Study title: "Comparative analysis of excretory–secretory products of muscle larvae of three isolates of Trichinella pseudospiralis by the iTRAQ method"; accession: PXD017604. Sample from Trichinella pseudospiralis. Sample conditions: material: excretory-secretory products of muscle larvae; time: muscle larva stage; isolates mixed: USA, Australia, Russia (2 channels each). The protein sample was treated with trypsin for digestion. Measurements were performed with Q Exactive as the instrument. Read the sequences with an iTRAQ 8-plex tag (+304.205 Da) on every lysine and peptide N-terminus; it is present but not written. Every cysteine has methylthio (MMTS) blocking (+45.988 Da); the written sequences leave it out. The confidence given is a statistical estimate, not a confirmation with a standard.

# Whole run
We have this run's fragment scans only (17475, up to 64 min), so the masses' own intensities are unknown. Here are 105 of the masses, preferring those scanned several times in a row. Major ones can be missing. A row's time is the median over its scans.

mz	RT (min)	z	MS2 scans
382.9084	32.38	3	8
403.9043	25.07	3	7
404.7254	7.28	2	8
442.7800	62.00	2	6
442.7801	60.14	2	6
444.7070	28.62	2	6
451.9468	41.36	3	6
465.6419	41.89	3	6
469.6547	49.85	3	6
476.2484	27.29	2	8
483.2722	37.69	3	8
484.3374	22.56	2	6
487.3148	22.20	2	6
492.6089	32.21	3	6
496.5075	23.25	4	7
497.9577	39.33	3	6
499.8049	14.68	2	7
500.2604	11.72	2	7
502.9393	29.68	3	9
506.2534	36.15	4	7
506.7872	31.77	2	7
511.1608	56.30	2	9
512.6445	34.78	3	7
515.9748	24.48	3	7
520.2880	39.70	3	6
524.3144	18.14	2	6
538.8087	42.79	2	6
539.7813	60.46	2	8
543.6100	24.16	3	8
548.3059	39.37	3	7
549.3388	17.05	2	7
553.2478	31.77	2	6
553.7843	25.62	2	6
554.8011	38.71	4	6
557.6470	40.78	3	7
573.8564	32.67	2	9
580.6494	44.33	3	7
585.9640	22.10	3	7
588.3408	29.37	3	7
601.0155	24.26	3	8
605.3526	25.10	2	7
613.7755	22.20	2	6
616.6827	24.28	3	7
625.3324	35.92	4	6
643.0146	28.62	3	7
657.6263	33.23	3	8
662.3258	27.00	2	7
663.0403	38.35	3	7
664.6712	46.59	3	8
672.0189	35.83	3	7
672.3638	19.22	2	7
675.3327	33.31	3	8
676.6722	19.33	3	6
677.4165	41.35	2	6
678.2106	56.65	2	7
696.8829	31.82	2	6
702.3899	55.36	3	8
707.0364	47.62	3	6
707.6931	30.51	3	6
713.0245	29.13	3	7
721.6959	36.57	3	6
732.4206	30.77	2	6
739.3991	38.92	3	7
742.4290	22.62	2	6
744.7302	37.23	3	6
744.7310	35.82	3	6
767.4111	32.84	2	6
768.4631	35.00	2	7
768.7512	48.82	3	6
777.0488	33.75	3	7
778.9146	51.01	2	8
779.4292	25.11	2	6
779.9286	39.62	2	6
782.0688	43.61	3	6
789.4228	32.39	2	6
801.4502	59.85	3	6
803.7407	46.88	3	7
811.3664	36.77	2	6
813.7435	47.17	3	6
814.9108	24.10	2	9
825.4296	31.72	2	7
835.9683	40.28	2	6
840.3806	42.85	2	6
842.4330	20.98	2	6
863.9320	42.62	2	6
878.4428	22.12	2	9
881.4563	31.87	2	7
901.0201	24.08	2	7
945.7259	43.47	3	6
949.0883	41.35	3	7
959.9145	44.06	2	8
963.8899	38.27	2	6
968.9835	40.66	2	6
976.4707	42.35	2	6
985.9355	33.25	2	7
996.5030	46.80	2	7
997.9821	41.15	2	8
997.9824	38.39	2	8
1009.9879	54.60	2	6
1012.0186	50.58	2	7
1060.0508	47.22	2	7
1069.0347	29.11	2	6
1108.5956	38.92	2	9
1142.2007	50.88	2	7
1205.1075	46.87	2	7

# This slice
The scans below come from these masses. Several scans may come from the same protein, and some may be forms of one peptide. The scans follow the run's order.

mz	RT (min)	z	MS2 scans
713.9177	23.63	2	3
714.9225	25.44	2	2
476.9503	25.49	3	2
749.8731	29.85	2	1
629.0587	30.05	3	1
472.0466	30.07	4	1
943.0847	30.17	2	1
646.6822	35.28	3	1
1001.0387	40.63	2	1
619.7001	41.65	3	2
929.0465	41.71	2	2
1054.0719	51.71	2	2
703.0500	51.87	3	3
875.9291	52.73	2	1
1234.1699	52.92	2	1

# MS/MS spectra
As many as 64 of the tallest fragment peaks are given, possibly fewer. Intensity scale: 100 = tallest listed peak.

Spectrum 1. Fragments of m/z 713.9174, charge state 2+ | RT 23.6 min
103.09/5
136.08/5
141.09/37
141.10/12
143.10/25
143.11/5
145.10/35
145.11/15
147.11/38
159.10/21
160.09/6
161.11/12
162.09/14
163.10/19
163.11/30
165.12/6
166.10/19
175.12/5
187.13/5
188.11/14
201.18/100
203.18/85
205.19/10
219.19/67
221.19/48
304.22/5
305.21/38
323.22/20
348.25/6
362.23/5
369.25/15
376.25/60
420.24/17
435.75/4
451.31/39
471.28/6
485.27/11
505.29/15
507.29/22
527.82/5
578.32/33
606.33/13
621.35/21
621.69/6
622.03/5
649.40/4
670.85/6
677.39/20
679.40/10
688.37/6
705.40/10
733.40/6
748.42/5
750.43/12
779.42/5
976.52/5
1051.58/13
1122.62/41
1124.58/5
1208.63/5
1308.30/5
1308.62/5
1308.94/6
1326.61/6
ID: AMAVANNK, 98%
From: thioredoxin-dependent peroxiredoxin (PRDX2, A0A0V0YFM6)
Interpreted peaks:
305.21,tag ion
348.25,a1
376.25,b1
451.31,y1
507.29,b2
578.32,b3
677.39,b4
679.40,y3
705.40,parent-NH3^2
748.42,b5
750.43,y4
976.52,b7
1051.58,y7

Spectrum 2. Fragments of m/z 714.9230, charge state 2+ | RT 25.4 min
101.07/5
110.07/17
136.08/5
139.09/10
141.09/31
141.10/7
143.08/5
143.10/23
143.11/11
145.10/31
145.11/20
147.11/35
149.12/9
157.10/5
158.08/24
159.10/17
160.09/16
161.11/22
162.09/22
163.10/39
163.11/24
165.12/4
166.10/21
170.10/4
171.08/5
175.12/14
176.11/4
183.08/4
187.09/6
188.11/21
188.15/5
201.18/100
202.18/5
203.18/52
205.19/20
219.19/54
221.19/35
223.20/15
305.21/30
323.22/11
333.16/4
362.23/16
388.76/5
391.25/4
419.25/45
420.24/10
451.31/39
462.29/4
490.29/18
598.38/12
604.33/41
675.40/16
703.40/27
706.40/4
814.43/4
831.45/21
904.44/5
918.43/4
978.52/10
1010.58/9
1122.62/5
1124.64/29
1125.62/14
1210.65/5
ID: NANVQFK, 98%
From: Transforming growth factor-beta-induced protein ig-h3 (TGFBI, A0A0V1DUZ8)
Interpreted peaks:
101.07,imm. Q
305.21,tag ion
391.25,a1
419.25,b1
451.31,y1
462.29,a2
490.29,b2
598.38,y2
604.33,b3
703.40,b4
706.40,parent-NH3^2
814.43,b5-NH3
831.45,b5
978.52,b6
1010.58,y6

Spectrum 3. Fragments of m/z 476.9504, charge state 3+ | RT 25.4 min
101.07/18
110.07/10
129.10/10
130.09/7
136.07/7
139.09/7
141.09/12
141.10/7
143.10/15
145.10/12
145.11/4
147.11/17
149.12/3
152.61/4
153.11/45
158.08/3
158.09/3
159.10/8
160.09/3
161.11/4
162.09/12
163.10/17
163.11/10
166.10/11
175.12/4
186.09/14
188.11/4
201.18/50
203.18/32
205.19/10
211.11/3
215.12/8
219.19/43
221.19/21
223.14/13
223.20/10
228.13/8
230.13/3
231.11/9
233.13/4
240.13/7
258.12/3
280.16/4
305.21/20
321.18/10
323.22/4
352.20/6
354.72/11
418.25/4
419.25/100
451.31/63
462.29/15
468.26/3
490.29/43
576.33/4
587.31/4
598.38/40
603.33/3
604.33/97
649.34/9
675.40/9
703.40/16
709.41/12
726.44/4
The same neutral mass as scan 2, in a different charge state and at about the same time. Shared peaks include scan 2's b1, b2, b3, b4, y1 and y2.
ID: NANVQFK, 99%
From: Transforming growth factor-beta-induced protein ig-h3 (TGFBI, A0A0V1DUZ8)
Interpreted peaks:
101.07,imm. Q
228.13,int(VQ)
305.21,tag ion
419.25,b1
451.31,y1
462.29,a2
490.29,b2
576.33,a3
587.31,b3-NH3
598.38,y2
604.33,b3
675.40,a4
703.40,b4
709.41,y3-NH3
726.44,y3

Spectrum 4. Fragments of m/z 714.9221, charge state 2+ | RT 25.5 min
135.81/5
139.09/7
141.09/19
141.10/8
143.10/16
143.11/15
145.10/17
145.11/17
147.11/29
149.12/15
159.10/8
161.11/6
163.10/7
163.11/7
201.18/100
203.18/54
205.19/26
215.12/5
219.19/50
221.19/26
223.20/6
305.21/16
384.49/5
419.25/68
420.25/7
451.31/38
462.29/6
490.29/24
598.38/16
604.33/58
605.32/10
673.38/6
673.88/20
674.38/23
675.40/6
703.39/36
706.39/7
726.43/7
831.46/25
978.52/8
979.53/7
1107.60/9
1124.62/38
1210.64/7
Same neutral mass as scan 3, at another charge and at about the same time. Shared peaks include that scan's b1, b2, b3, b4, y1, y2 and y3.
ID: NANVQFK, 98%
From: Transforming growth factor-beta-induced protein ig-h3 (TGFBI, A0A0V1DUZ8)
Interpreted peaks:
305.21,tag ion
419.25,b1
451.31,y1
462.29,a2
490.29,b2
598.38,y2
604.33,b3
675.40,a4
703.39,b4
726.43,y3
831.46,b5
978.52,b6

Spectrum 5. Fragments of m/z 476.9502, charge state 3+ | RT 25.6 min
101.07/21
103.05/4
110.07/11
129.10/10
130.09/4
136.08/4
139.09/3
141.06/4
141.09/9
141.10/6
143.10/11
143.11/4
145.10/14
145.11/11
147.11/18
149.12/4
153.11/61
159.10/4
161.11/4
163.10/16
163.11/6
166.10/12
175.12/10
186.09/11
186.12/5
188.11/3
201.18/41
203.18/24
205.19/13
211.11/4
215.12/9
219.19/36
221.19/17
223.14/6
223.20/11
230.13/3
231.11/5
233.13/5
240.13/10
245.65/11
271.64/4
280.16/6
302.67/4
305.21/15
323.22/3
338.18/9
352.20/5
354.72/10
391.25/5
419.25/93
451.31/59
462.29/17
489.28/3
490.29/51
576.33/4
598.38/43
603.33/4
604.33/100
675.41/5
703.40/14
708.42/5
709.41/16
The same precursor as scan 3 and at about the same time. The peaks in common include scan 3's b1, b2, b3, b4, y1 and y2.
ID: NANVQFK, 99%
From: Transforming growth factor-beta-induced protein ig-h3 (TGFBI, A0A0V1DUZ8)
Interpreted peaks:
101.07,imm. Q
186.09,int(AN)
305.21,tag ion
391.25,a1
419.25,b1
451.31,y1
462.29,a2
490.29,b2
576.33,a3
598.38,y2
604.33,b3
675.41,a4
703.40,b4
708.42,y3-H2O
709.41,y3-NH3

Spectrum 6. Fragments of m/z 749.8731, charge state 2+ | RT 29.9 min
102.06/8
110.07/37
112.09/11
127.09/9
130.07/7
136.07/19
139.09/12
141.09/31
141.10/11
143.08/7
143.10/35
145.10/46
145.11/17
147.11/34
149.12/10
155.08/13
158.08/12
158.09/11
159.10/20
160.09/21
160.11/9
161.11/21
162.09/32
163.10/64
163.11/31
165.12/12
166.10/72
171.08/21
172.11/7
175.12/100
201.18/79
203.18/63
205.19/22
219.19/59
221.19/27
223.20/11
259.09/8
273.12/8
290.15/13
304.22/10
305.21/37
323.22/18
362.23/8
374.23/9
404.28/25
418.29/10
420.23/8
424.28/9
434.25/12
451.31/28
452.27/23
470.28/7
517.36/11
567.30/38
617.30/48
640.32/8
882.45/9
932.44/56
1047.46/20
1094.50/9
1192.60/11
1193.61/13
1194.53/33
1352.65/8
ID: FN[Deamidated]SIDNNVDR, 99%
From: ADP-ribose pyrophosphatase, mitochondrial (ZC168.2, A0A0V1IZA0)
Interpreted peaks:
112.09,imm. R-NH3
158.09,y1-NH3
175.12,y1
273.12,y2-NH3
290.15,y2
567.30,b2
617.30,y5
882.45,b5
932.44,y8
1047.46,y9

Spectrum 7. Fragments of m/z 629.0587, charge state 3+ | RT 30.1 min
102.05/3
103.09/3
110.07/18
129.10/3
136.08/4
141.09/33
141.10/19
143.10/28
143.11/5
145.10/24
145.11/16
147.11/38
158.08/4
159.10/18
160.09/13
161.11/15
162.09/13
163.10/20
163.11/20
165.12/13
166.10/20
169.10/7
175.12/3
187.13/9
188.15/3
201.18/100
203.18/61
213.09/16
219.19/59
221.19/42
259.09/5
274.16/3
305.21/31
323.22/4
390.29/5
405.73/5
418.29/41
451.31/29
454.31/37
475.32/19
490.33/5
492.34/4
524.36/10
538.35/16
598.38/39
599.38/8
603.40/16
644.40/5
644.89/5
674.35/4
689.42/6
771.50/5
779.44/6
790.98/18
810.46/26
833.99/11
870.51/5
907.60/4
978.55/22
ID: LGKPAPDFK, 99%
From: thioredoxin-dependent peroxiredoxin (PRDX2, A0A0V0YFM6)
Interpreted peaks:
305.21,tag ion
405.73,y4^2
418.29,b1
451.31,y1
454.31,b3^2
475.32,b2
538.35,b5^2
598.38,y2
644.40,b7^2
810.46,y4
978.55,y6

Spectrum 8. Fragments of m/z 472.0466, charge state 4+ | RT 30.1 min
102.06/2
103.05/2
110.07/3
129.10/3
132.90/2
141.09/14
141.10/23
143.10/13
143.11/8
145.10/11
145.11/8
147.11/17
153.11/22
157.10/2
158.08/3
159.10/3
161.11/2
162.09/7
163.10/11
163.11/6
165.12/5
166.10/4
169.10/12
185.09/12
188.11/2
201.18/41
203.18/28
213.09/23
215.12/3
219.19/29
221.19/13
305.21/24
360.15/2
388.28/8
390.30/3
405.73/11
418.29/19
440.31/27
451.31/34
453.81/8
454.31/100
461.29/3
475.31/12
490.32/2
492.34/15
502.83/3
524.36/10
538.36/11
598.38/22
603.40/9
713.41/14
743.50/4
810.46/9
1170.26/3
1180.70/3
The same neutral mass as scan 7, in a different charge state and at about the same time. Shared peaks include that scan's b1, b2, b3^2, b5^2, y1, y2, y4 and y4^2.
ID: LGKPAPDFK, 99%
From: thioredoxin-dependent peroxiredoxin (PRDX2, A0A0V0YFM6)
Interpreted peaks:
305.21,tag ion
360.15,int(PDF)
390.30,a1
405.73,y4^2
418.29,b1
451.31,y1
454.31,b3^2
475.31,b2
502.83,b4^2
538.36,b5^2
598.38,y2
713.41,y3
810.46,y4

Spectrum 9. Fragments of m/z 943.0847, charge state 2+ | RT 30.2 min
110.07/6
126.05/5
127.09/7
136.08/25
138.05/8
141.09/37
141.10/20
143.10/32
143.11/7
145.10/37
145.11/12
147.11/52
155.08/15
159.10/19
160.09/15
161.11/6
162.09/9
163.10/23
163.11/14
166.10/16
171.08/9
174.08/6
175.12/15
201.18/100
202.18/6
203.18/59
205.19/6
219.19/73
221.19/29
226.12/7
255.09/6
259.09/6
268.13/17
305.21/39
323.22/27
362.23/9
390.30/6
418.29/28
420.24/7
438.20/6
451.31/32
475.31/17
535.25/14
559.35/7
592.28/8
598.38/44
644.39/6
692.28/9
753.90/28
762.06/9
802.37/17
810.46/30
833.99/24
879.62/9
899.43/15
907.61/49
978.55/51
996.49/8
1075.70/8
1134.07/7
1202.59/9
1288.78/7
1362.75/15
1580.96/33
Same neutral mass as scan 7, at another charge and at about the same time. The peaks in common include that scan's b1, b2, b7^2, y1, y2, y4 and y6.
ID: LGKPAPDFK, 95%
From: thioredoxin-dependent peroxiredoxin (PRDX2, A0A0V0YFM6)
Interpreted peaks:
305.21,tag ion
390.30,a1
418.29,b1
451.31,y1
475.31,b2
598.38,y2
644.39,b7^2
810.46,y4
879.62,a3
907.61,b3
978.55,y6
1075.70,b5

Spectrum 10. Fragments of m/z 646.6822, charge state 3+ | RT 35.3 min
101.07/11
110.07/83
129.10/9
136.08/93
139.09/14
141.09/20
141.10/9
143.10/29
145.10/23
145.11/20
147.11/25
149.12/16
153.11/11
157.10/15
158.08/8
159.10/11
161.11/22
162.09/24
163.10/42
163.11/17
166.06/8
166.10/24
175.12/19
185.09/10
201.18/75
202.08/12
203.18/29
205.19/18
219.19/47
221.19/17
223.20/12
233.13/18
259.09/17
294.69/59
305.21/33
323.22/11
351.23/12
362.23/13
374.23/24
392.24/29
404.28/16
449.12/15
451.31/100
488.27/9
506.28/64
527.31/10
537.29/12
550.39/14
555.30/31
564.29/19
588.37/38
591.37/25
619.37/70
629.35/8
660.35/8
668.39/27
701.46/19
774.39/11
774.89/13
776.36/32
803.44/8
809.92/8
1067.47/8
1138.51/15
ID: SNIPSCN[Deamidated]AVLHK, 99%
From: Transforming growth factor-beta-induced protein ig-h3 (TGFBI, A0A0V1DUZ8)
Interpreted peaks:
110.07,imm. H
294.69,y2^2
305.21,tag ion
351.23,y3^2
392.24,b1
449.12,int(PSCN[Deamidated])
451.31,y1
488.27,b2-H2O
506.28,b2
588.37,y2
591.37,a3
619.37,b3
701.46,y3
803.44,b5
1067.47,b7
1138.51,b8

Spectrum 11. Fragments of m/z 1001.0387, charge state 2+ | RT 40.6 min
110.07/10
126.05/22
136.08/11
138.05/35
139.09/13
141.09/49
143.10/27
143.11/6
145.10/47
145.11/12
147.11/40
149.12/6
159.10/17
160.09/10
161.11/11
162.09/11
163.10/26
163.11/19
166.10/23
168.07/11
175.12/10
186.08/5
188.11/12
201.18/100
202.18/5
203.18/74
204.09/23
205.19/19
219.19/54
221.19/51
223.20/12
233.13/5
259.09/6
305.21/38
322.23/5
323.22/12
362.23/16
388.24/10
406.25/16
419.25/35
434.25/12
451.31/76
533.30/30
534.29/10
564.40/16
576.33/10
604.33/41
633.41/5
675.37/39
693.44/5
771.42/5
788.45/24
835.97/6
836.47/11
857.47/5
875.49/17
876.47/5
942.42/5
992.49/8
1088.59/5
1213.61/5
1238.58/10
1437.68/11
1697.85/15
ID: NNAALSVNCAEIK, 99%
From: Transforming growth factor-beta-induced protein ig-h3 (TGFBI, A0A0V1DUZ8)
Interpreted peaks:
419.25,b1
451.31,y1
533.30,b2
564.40,y2
576.33,a3
604.33,b3
675.37,b4
693.44,y3
771.42,b5-NH3
788.45,b5
857.47,b6-H2O
875.49,b6
1088.59,b8
1213.61,y8
1437.68,b11

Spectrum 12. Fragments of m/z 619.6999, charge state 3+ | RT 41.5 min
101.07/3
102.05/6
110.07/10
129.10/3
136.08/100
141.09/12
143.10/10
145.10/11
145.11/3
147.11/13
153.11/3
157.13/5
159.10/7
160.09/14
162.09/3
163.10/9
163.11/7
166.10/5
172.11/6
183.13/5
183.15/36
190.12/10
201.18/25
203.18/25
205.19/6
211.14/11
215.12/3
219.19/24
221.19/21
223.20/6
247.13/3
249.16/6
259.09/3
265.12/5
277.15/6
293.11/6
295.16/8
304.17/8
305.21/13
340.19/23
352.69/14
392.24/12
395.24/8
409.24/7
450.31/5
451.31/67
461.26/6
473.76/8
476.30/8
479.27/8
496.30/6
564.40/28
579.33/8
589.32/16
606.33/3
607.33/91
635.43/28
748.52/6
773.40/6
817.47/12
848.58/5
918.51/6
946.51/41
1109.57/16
ID: SSQPIEYLAIK, 99%
From: ADP-ribose pyrophosphatase, mitochondrial (ZC168.2, A0A0V1IZA0)
Interpreted peaks:
101.07,imm. Q
102.05,imm. E
136.08,imm. Y
183.15,int(PI-CO)
211.14,int(PI)
249.16,int(YL-CO)
265.12,int(EY-CO)
277.15,int(YL)
293.11,int(EY)
340.19,int(PIE)
392.24,b1
451.31,y1
461.26,b2-H2O
479.27,b2
564.40,y2
579.33,a3
589.32,b3-H2O
607.33,b3
635.43,y3
748.52,y4
817.47,b5
918.51,a6
946.51,b6
1109.57,b7

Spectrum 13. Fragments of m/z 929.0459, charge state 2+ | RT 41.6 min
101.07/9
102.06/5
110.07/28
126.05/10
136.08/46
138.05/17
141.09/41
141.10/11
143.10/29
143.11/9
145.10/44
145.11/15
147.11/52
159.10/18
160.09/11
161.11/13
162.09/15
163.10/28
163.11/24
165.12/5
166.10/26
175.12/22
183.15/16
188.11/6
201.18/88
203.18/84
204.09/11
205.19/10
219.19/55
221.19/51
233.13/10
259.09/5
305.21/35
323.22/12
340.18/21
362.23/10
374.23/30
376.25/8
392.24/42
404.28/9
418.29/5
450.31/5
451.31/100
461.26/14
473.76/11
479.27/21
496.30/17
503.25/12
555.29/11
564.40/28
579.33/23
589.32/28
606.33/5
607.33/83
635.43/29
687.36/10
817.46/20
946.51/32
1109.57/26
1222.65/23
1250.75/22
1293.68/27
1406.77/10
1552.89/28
Same neutral mass as scan 12, at another charge and at about the same time. Shared peaks include that scan's b2, b3, b5, b6, b7, y1, y2 and y3.
ID: SSQPIEYLAIK, 99%
From: ADP-ribose pyrophosphatase, mitochondrial (ZC168.2, A0A0V1IZA0)
Interpreted peaks:
101.07,imm. Q
102.06,imm. E
136.08,imm. Y
305.21,tag ion
340.18,int(PIE)
392.24,b1
451.31,y1
461.26,b2-H2O
479.27,b2
564.40,y2
579.33,a3
589.32,b3-H2O
607.33,b3
635.43,y3
687.36,int(PIEYLA)
817.46,b5
946.51,b6
1109.57,b7
1222.65,b8
1250.75,y8
1293.68,b9
1406.77,b10

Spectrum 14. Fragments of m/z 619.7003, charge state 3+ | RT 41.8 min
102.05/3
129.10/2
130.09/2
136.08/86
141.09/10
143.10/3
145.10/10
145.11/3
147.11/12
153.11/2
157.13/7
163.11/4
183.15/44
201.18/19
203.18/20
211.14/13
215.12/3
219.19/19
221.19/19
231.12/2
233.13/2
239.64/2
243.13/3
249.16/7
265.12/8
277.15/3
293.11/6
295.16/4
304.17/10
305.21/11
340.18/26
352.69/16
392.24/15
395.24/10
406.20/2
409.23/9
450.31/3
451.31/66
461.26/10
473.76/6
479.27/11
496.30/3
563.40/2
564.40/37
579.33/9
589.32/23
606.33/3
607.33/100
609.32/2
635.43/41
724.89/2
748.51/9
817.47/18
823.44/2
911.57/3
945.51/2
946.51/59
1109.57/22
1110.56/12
Same precursor as scan 12 and at about the same time. The peaks in common include that scan's b3, b5, b6, b7, y1, y2, y3 and y4.
ID: SSQPIEYLAIK, 99%
From: ADP-ribose pyrophosphatase, mitochondrial (ZC168.2, A0A0V1IZA0)
Interpreted peaks:
102.05,imm. E
136.08,imm. Y
183.15,int(PI-CO)
211.14,int(PI)
243.13,int(IE)
249.16,int(YL-CO)
265.12,int(EY-CO)
277.15,int(YL)
293.11,int(EY)
305.21,tag ion
340.18,int(PIE)
392.24,b1
451.31,y1
461.26,b2-H2O
479.27,b2
564.40,y2
579.33,a3
589.32,b3-H2O
607.33,b3
635.43,y3
748.51,y4
817.47,b5
911.57,y5
946.51,b6
1109.57,b7

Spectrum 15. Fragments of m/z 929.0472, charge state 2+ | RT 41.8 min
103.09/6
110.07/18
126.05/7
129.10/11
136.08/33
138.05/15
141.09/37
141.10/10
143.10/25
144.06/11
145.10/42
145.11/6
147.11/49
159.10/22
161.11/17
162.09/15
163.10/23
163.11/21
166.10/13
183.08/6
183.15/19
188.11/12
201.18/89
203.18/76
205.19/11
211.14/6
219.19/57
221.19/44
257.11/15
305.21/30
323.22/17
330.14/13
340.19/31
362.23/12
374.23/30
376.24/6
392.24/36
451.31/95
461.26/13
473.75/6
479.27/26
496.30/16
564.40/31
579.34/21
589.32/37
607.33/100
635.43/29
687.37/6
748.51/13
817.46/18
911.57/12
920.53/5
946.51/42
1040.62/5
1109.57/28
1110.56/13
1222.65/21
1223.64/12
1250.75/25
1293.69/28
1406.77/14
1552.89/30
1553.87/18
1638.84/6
The same neutral mass as scan 14, in a different charge state and at about the same time. The peaks in common include scan 14's b5, b6, b7, y1, y2, y3, y4 and y5.
ID: SSQPIEYLAIK, 99%
From: ADP-ribose pyrophosphatase, mitochondrial (ZC168.2, A0A0V1IZA0)
Interpreted peaks:
136.08,imm. Y
340.19,int(PIE)
392.24,b1
451.31,y1
461.26,b2-H2O
479.27,b2
564.40,y2
579.34,a3
589.32,b3-H2O
607.33,b3
635.43,y3
687.37,b4-NH3
748.51,y4
817.46,b5
911.57,y5
920.53,parent-NH3^2
946.51,b6
1040.62,y6
1109.57,b7
1222.65,b8
1250.75,y8
1293.69,b9
1406.77,b10

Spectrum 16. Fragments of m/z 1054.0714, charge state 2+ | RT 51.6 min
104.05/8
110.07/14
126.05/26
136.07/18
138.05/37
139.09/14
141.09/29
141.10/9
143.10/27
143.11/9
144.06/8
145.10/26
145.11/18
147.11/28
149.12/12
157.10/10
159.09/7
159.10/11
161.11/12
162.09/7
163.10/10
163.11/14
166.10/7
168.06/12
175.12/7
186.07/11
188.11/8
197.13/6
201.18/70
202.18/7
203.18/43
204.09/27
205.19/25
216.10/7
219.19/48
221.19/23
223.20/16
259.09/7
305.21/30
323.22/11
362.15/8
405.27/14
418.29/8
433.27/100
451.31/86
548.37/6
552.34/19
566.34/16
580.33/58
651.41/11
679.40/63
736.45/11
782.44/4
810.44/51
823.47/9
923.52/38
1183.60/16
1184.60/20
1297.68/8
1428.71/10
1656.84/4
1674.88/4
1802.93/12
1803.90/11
ID: QFVMLMETSGLDK, 99%
From: Transforming growth factor-beta-induced protein ig-h3 (TGFBI, A0A0V1DUZ8)
Interpreted peaks:
104.05,imm. M
305.21,tag ion
405.27,a1
433.27,b1
451.31,y1
552.34,a2
566.34,y2
580.33,b2
651.41,a3
679.40,b3
736.45,y4
810.44,b4
823.47,y5
923.52,b5
1183.60,b7
1184.60,y8
1297.68,y9
1428.71,b10
1674.88,y12

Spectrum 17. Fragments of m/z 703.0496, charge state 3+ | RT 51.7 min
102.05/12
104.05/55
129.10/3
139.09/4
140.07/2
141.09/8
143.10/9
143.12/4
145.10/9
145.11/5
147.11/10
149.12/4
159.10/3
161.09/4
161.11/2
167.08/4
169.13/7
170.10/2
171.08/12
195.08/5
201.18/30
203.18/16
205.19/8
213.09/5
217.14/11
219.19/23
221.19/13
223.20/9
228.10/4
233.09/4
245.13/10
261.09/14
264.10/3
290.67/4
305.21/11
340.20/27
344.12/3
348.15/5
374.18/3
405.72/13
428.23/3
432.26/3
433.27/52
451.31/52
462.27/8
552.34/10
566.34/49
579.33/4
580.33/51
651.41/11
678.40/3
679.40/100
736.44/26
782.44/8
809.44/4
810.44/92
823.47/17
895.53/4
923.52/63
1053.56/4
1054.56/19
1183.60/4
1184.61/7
The same neutral mass as scan 16, in a different charge state and at about the same time. The peaks in common include scan 16's b4, b5, b7, y1, y2, y4, y5 and y8.
ID: QFVMLMETSGLDK, 99%
From: Transforming growth factor-beta-induced protein ig-h3 (TGFBI, A0A0V1DUZ8)
Interpreted peaks:
102.05,imm. E
104.05,imm. M
217.14,int(ML-CO)
233.09,int(ME-CO)
245.13,int(ML)
261.09,int(ME)
305.21,tag ion
433.27,b1
451.31,y1
552.34,a2
566.34,y2
580.33,b2
651.41,a3
679.40,b3
736.44,y4
782.44,a4
810.44,b4
823.47,y5
895.53,a5
923.52,b5
1053.56,y7
1054.56,b6
1183.60,b7
1184.61,y8

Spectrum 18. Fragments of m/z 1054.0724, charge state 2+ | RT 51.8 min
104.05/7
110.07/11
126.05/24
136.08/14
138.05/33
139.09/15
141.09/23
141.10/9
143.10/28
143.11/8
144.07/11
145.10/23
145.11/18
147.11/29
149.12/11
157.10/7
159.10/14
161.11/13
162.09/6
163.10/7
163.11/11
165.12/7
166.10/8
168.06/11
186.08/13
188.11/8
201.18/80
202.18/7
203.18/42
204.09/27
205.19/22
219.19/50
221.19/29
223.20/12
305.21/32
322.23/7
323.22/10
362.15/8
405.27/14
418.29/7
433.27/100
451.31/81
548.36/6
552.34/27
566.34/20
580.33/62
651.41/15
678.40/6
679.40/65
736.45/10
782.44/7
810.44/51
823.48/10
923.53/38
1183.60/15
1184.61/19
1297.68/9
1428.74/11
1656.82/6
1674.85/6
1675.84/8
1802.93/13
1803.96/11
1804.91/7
Same precursor as scan 16 and at about the same time. Shared peaks include that scan's b10, y1, y2, y4, y5, y8, y9 and y12.
ID: QFVMLMETSGLDK, 99%
From: Transforming growth factor-beta-induced protein ig-h3 (TGFBI, A0A0V1DUZ8)
Interpreted peaks:
104.05,imm. M
305.21,tag ion
405.27,a1
433.27,b1
451.31,y1
552.34,a2
566.34,y2
580.33,b2
651.41,a3
679.40,b3
736.45,y4
782.44,a4
810.44,b4
823.48,y5
923.53,b5
1183.60,b7
1184.61,y8
1297.68,y9
1428.74,b10
1656.82,b12
1674.85,y12
1675.84,y12 M+1

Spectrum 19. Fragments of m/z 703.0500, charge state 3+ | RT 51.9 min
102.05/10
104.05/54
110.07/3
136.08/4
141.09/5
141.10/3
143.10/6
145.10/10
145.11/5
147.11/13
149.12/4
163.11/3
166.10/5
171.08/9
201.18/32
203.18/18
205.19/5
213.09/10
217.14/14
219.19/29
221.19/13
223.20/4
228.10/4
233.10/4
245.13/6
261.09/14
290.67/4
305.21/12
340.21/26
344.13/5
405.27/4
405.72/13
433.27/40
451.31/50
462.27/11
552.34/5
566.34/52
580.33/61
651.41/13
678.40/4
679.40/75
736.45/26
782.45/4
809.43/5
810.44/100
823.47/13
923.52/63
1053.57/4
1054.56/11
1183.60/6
Same neutral mass as scan 16, at another charge and at about the same time. Shared peaks include that scan's b3, b4, b5, b7, y1, y2, y4 and y5.
ID: QFVMLMETSGLDK, 99%
From: Transforming growth factor-beta-induced protein ig-h3 (TGFBI, A0A0V1DUZ8)
Interpreted peaks:
102.05,imm. E
104.05,imm. M
217.14,int(ML-CO)
233.10,int(ME-CO)
245.13,int(ML)
261.09,int(ME)
305.21,tag ion
405.27,a1
433.27,b1
451.31,y1
552.34,a2
566.34,y2
580.33,b2
651.41,a3
679.40,b3
736.45,y4
782.45,a4
810.44,b4
823.47,y5
923.52,b5
1053.57,y7
1054.56,b6
1183.60,b7

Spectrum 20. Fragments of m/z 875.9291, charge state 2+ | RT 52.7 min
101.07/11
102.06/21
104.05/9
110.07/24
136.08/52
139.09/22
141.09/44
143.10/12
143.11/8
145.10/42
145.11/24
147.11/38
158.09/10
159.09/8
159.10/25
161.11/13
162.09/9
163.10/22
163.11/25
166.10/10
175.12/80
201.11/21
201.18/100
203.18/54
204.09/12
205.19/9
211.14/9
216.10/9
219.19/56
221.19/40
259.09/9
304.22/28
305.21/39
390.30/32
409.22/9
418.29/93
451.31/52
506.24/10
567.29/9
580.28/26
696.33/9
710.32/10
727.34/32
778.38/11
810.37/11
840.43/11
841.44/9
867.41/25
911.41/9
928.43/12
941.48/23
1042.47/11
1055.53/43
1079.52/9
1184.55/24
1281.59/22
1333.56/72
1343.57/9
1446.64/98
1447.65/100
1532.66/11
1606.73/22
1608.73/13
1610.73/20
ID: LCENTLFGNSFR, 99%
From: Transforming growth factor-beta-induced protein ig-h3 (TGFBI, A0A0V1DUZ8)
Interpreted peaks:
102.06,imm. E
158.09,y1-NH3
175.12,y1
305.21,tag ion
390.30,a1
409.22,y3
418.29,b1
506.24,y4-NH3
567.29,b2
580.28,y5
696.33,b3
710.32,y6-NH3
727.34,y6
810.37,b4
840.43,y7
867.41,parent-NH3^2
911.41,b5
941.48,y8
1055.53,y9
1184.55,y10
1333.56,y11

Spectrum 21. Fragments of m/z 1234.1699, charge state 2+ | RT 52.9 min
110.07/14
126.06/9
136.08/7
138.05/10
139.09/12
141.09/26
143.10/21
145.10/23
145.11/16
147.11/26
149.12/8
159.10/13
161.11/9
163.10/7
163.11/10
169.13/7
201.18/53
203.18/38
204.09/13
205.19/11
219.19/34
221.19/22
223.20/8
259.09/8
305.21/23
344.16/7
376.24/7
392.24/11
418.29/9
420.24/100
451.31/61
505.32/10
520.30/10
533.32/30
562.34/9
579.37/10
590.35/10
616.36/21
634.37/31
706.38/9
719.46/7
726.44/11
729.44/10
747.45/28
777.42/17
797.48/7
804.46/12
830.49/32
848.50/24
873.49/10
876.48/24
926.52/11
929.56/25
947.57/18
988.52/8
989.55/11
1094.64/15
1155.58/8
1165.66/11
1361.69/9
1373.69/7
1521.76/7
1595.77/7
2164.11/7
ID: DLTLTVFAFNDEAFQK, 99%
From: Transforming growth factor-beta-induced protein ig-h3 (TGFBI, A0A0V1DUZ8)
Interpreted peaks:
305.21,tag ion
392.24,a1
420.24,b1
451.31,y1
505.32,a2
533.32,b2
562.34,y2-NH3
579.37,y2
616.36,b3-H2O
634.37,b3
719.46,a4
726.44,y3
729.44,b4-H2O
747.45,b4
797.48,y4
830.49,b5-H2O
848.50,b5
926.52,y5
929.56,b6-H2O
947.57,b6
1094.64,b7
1155.58,y7
1165.66,b8
1373.69,y9

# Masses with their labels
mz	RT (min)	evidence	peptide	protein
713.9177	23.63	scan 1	AMAVANNK	PRDX2
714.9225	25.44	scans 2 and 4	NANVQFK	TGFBI
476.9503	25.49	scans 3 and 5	NANVQFK	TGFBI
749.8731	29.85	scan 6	FN[Deamidated]SIDNNVDR	ZC168.2
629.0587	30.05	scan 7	LGKPAPDFK	PRDX2
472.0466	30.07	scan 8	LGKPAPDFK	PRDX2
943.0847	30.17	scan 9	LGKPAPDFK	PRDX2
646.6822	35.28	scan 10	SNIPSCN[Deamidated]AVLHK	TGFBI
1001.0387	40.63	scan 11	NNAALSVNCAEIK	TGFBI
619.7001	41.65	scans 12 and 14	SSQPIEYLAIK	ZC168.2
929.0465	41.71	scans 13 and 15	SSQPIEYLAIK	ZC168.2
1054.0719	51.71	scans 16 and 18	QFVMLMETSGLDK	TGFBI
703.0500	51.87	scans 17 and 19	QFVMLMETSGLDK	TGFBI
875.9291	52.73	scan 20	LCENTLFGNSFR	TGFBI
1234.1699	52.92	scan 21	DLTLTVFAFNDEAFQK	TGFBI

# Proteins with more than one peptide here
- Scans 1, 7, 8 and 9: 2 peptides of thioredoxin-dependent peroxiredoxin (PRDX2, A0A0V0YFM6). These scans cover residues 18-34 of its 206 residues.
- Scans 2, 3, 4, 5, 10, 11, 16, 17, 18, 19, 20 and 21: 6 peptides of Transforming growth factor-beta-induced protein ig-h3 (TGFBI, A0A0V1DUZ8). These scans cover residues 252-271, 331-346, 547-558, 582-594 and 650-661 of its 739 residues.
- Scans 6, 12, 13, 14 and 15: 2 peptides of ADP-ribose pyrophosphatase, mitochondrial (ZC168.2, A0A0V1IZA0). These scans cover residues 272-281 and 327-337 of its 515 residues.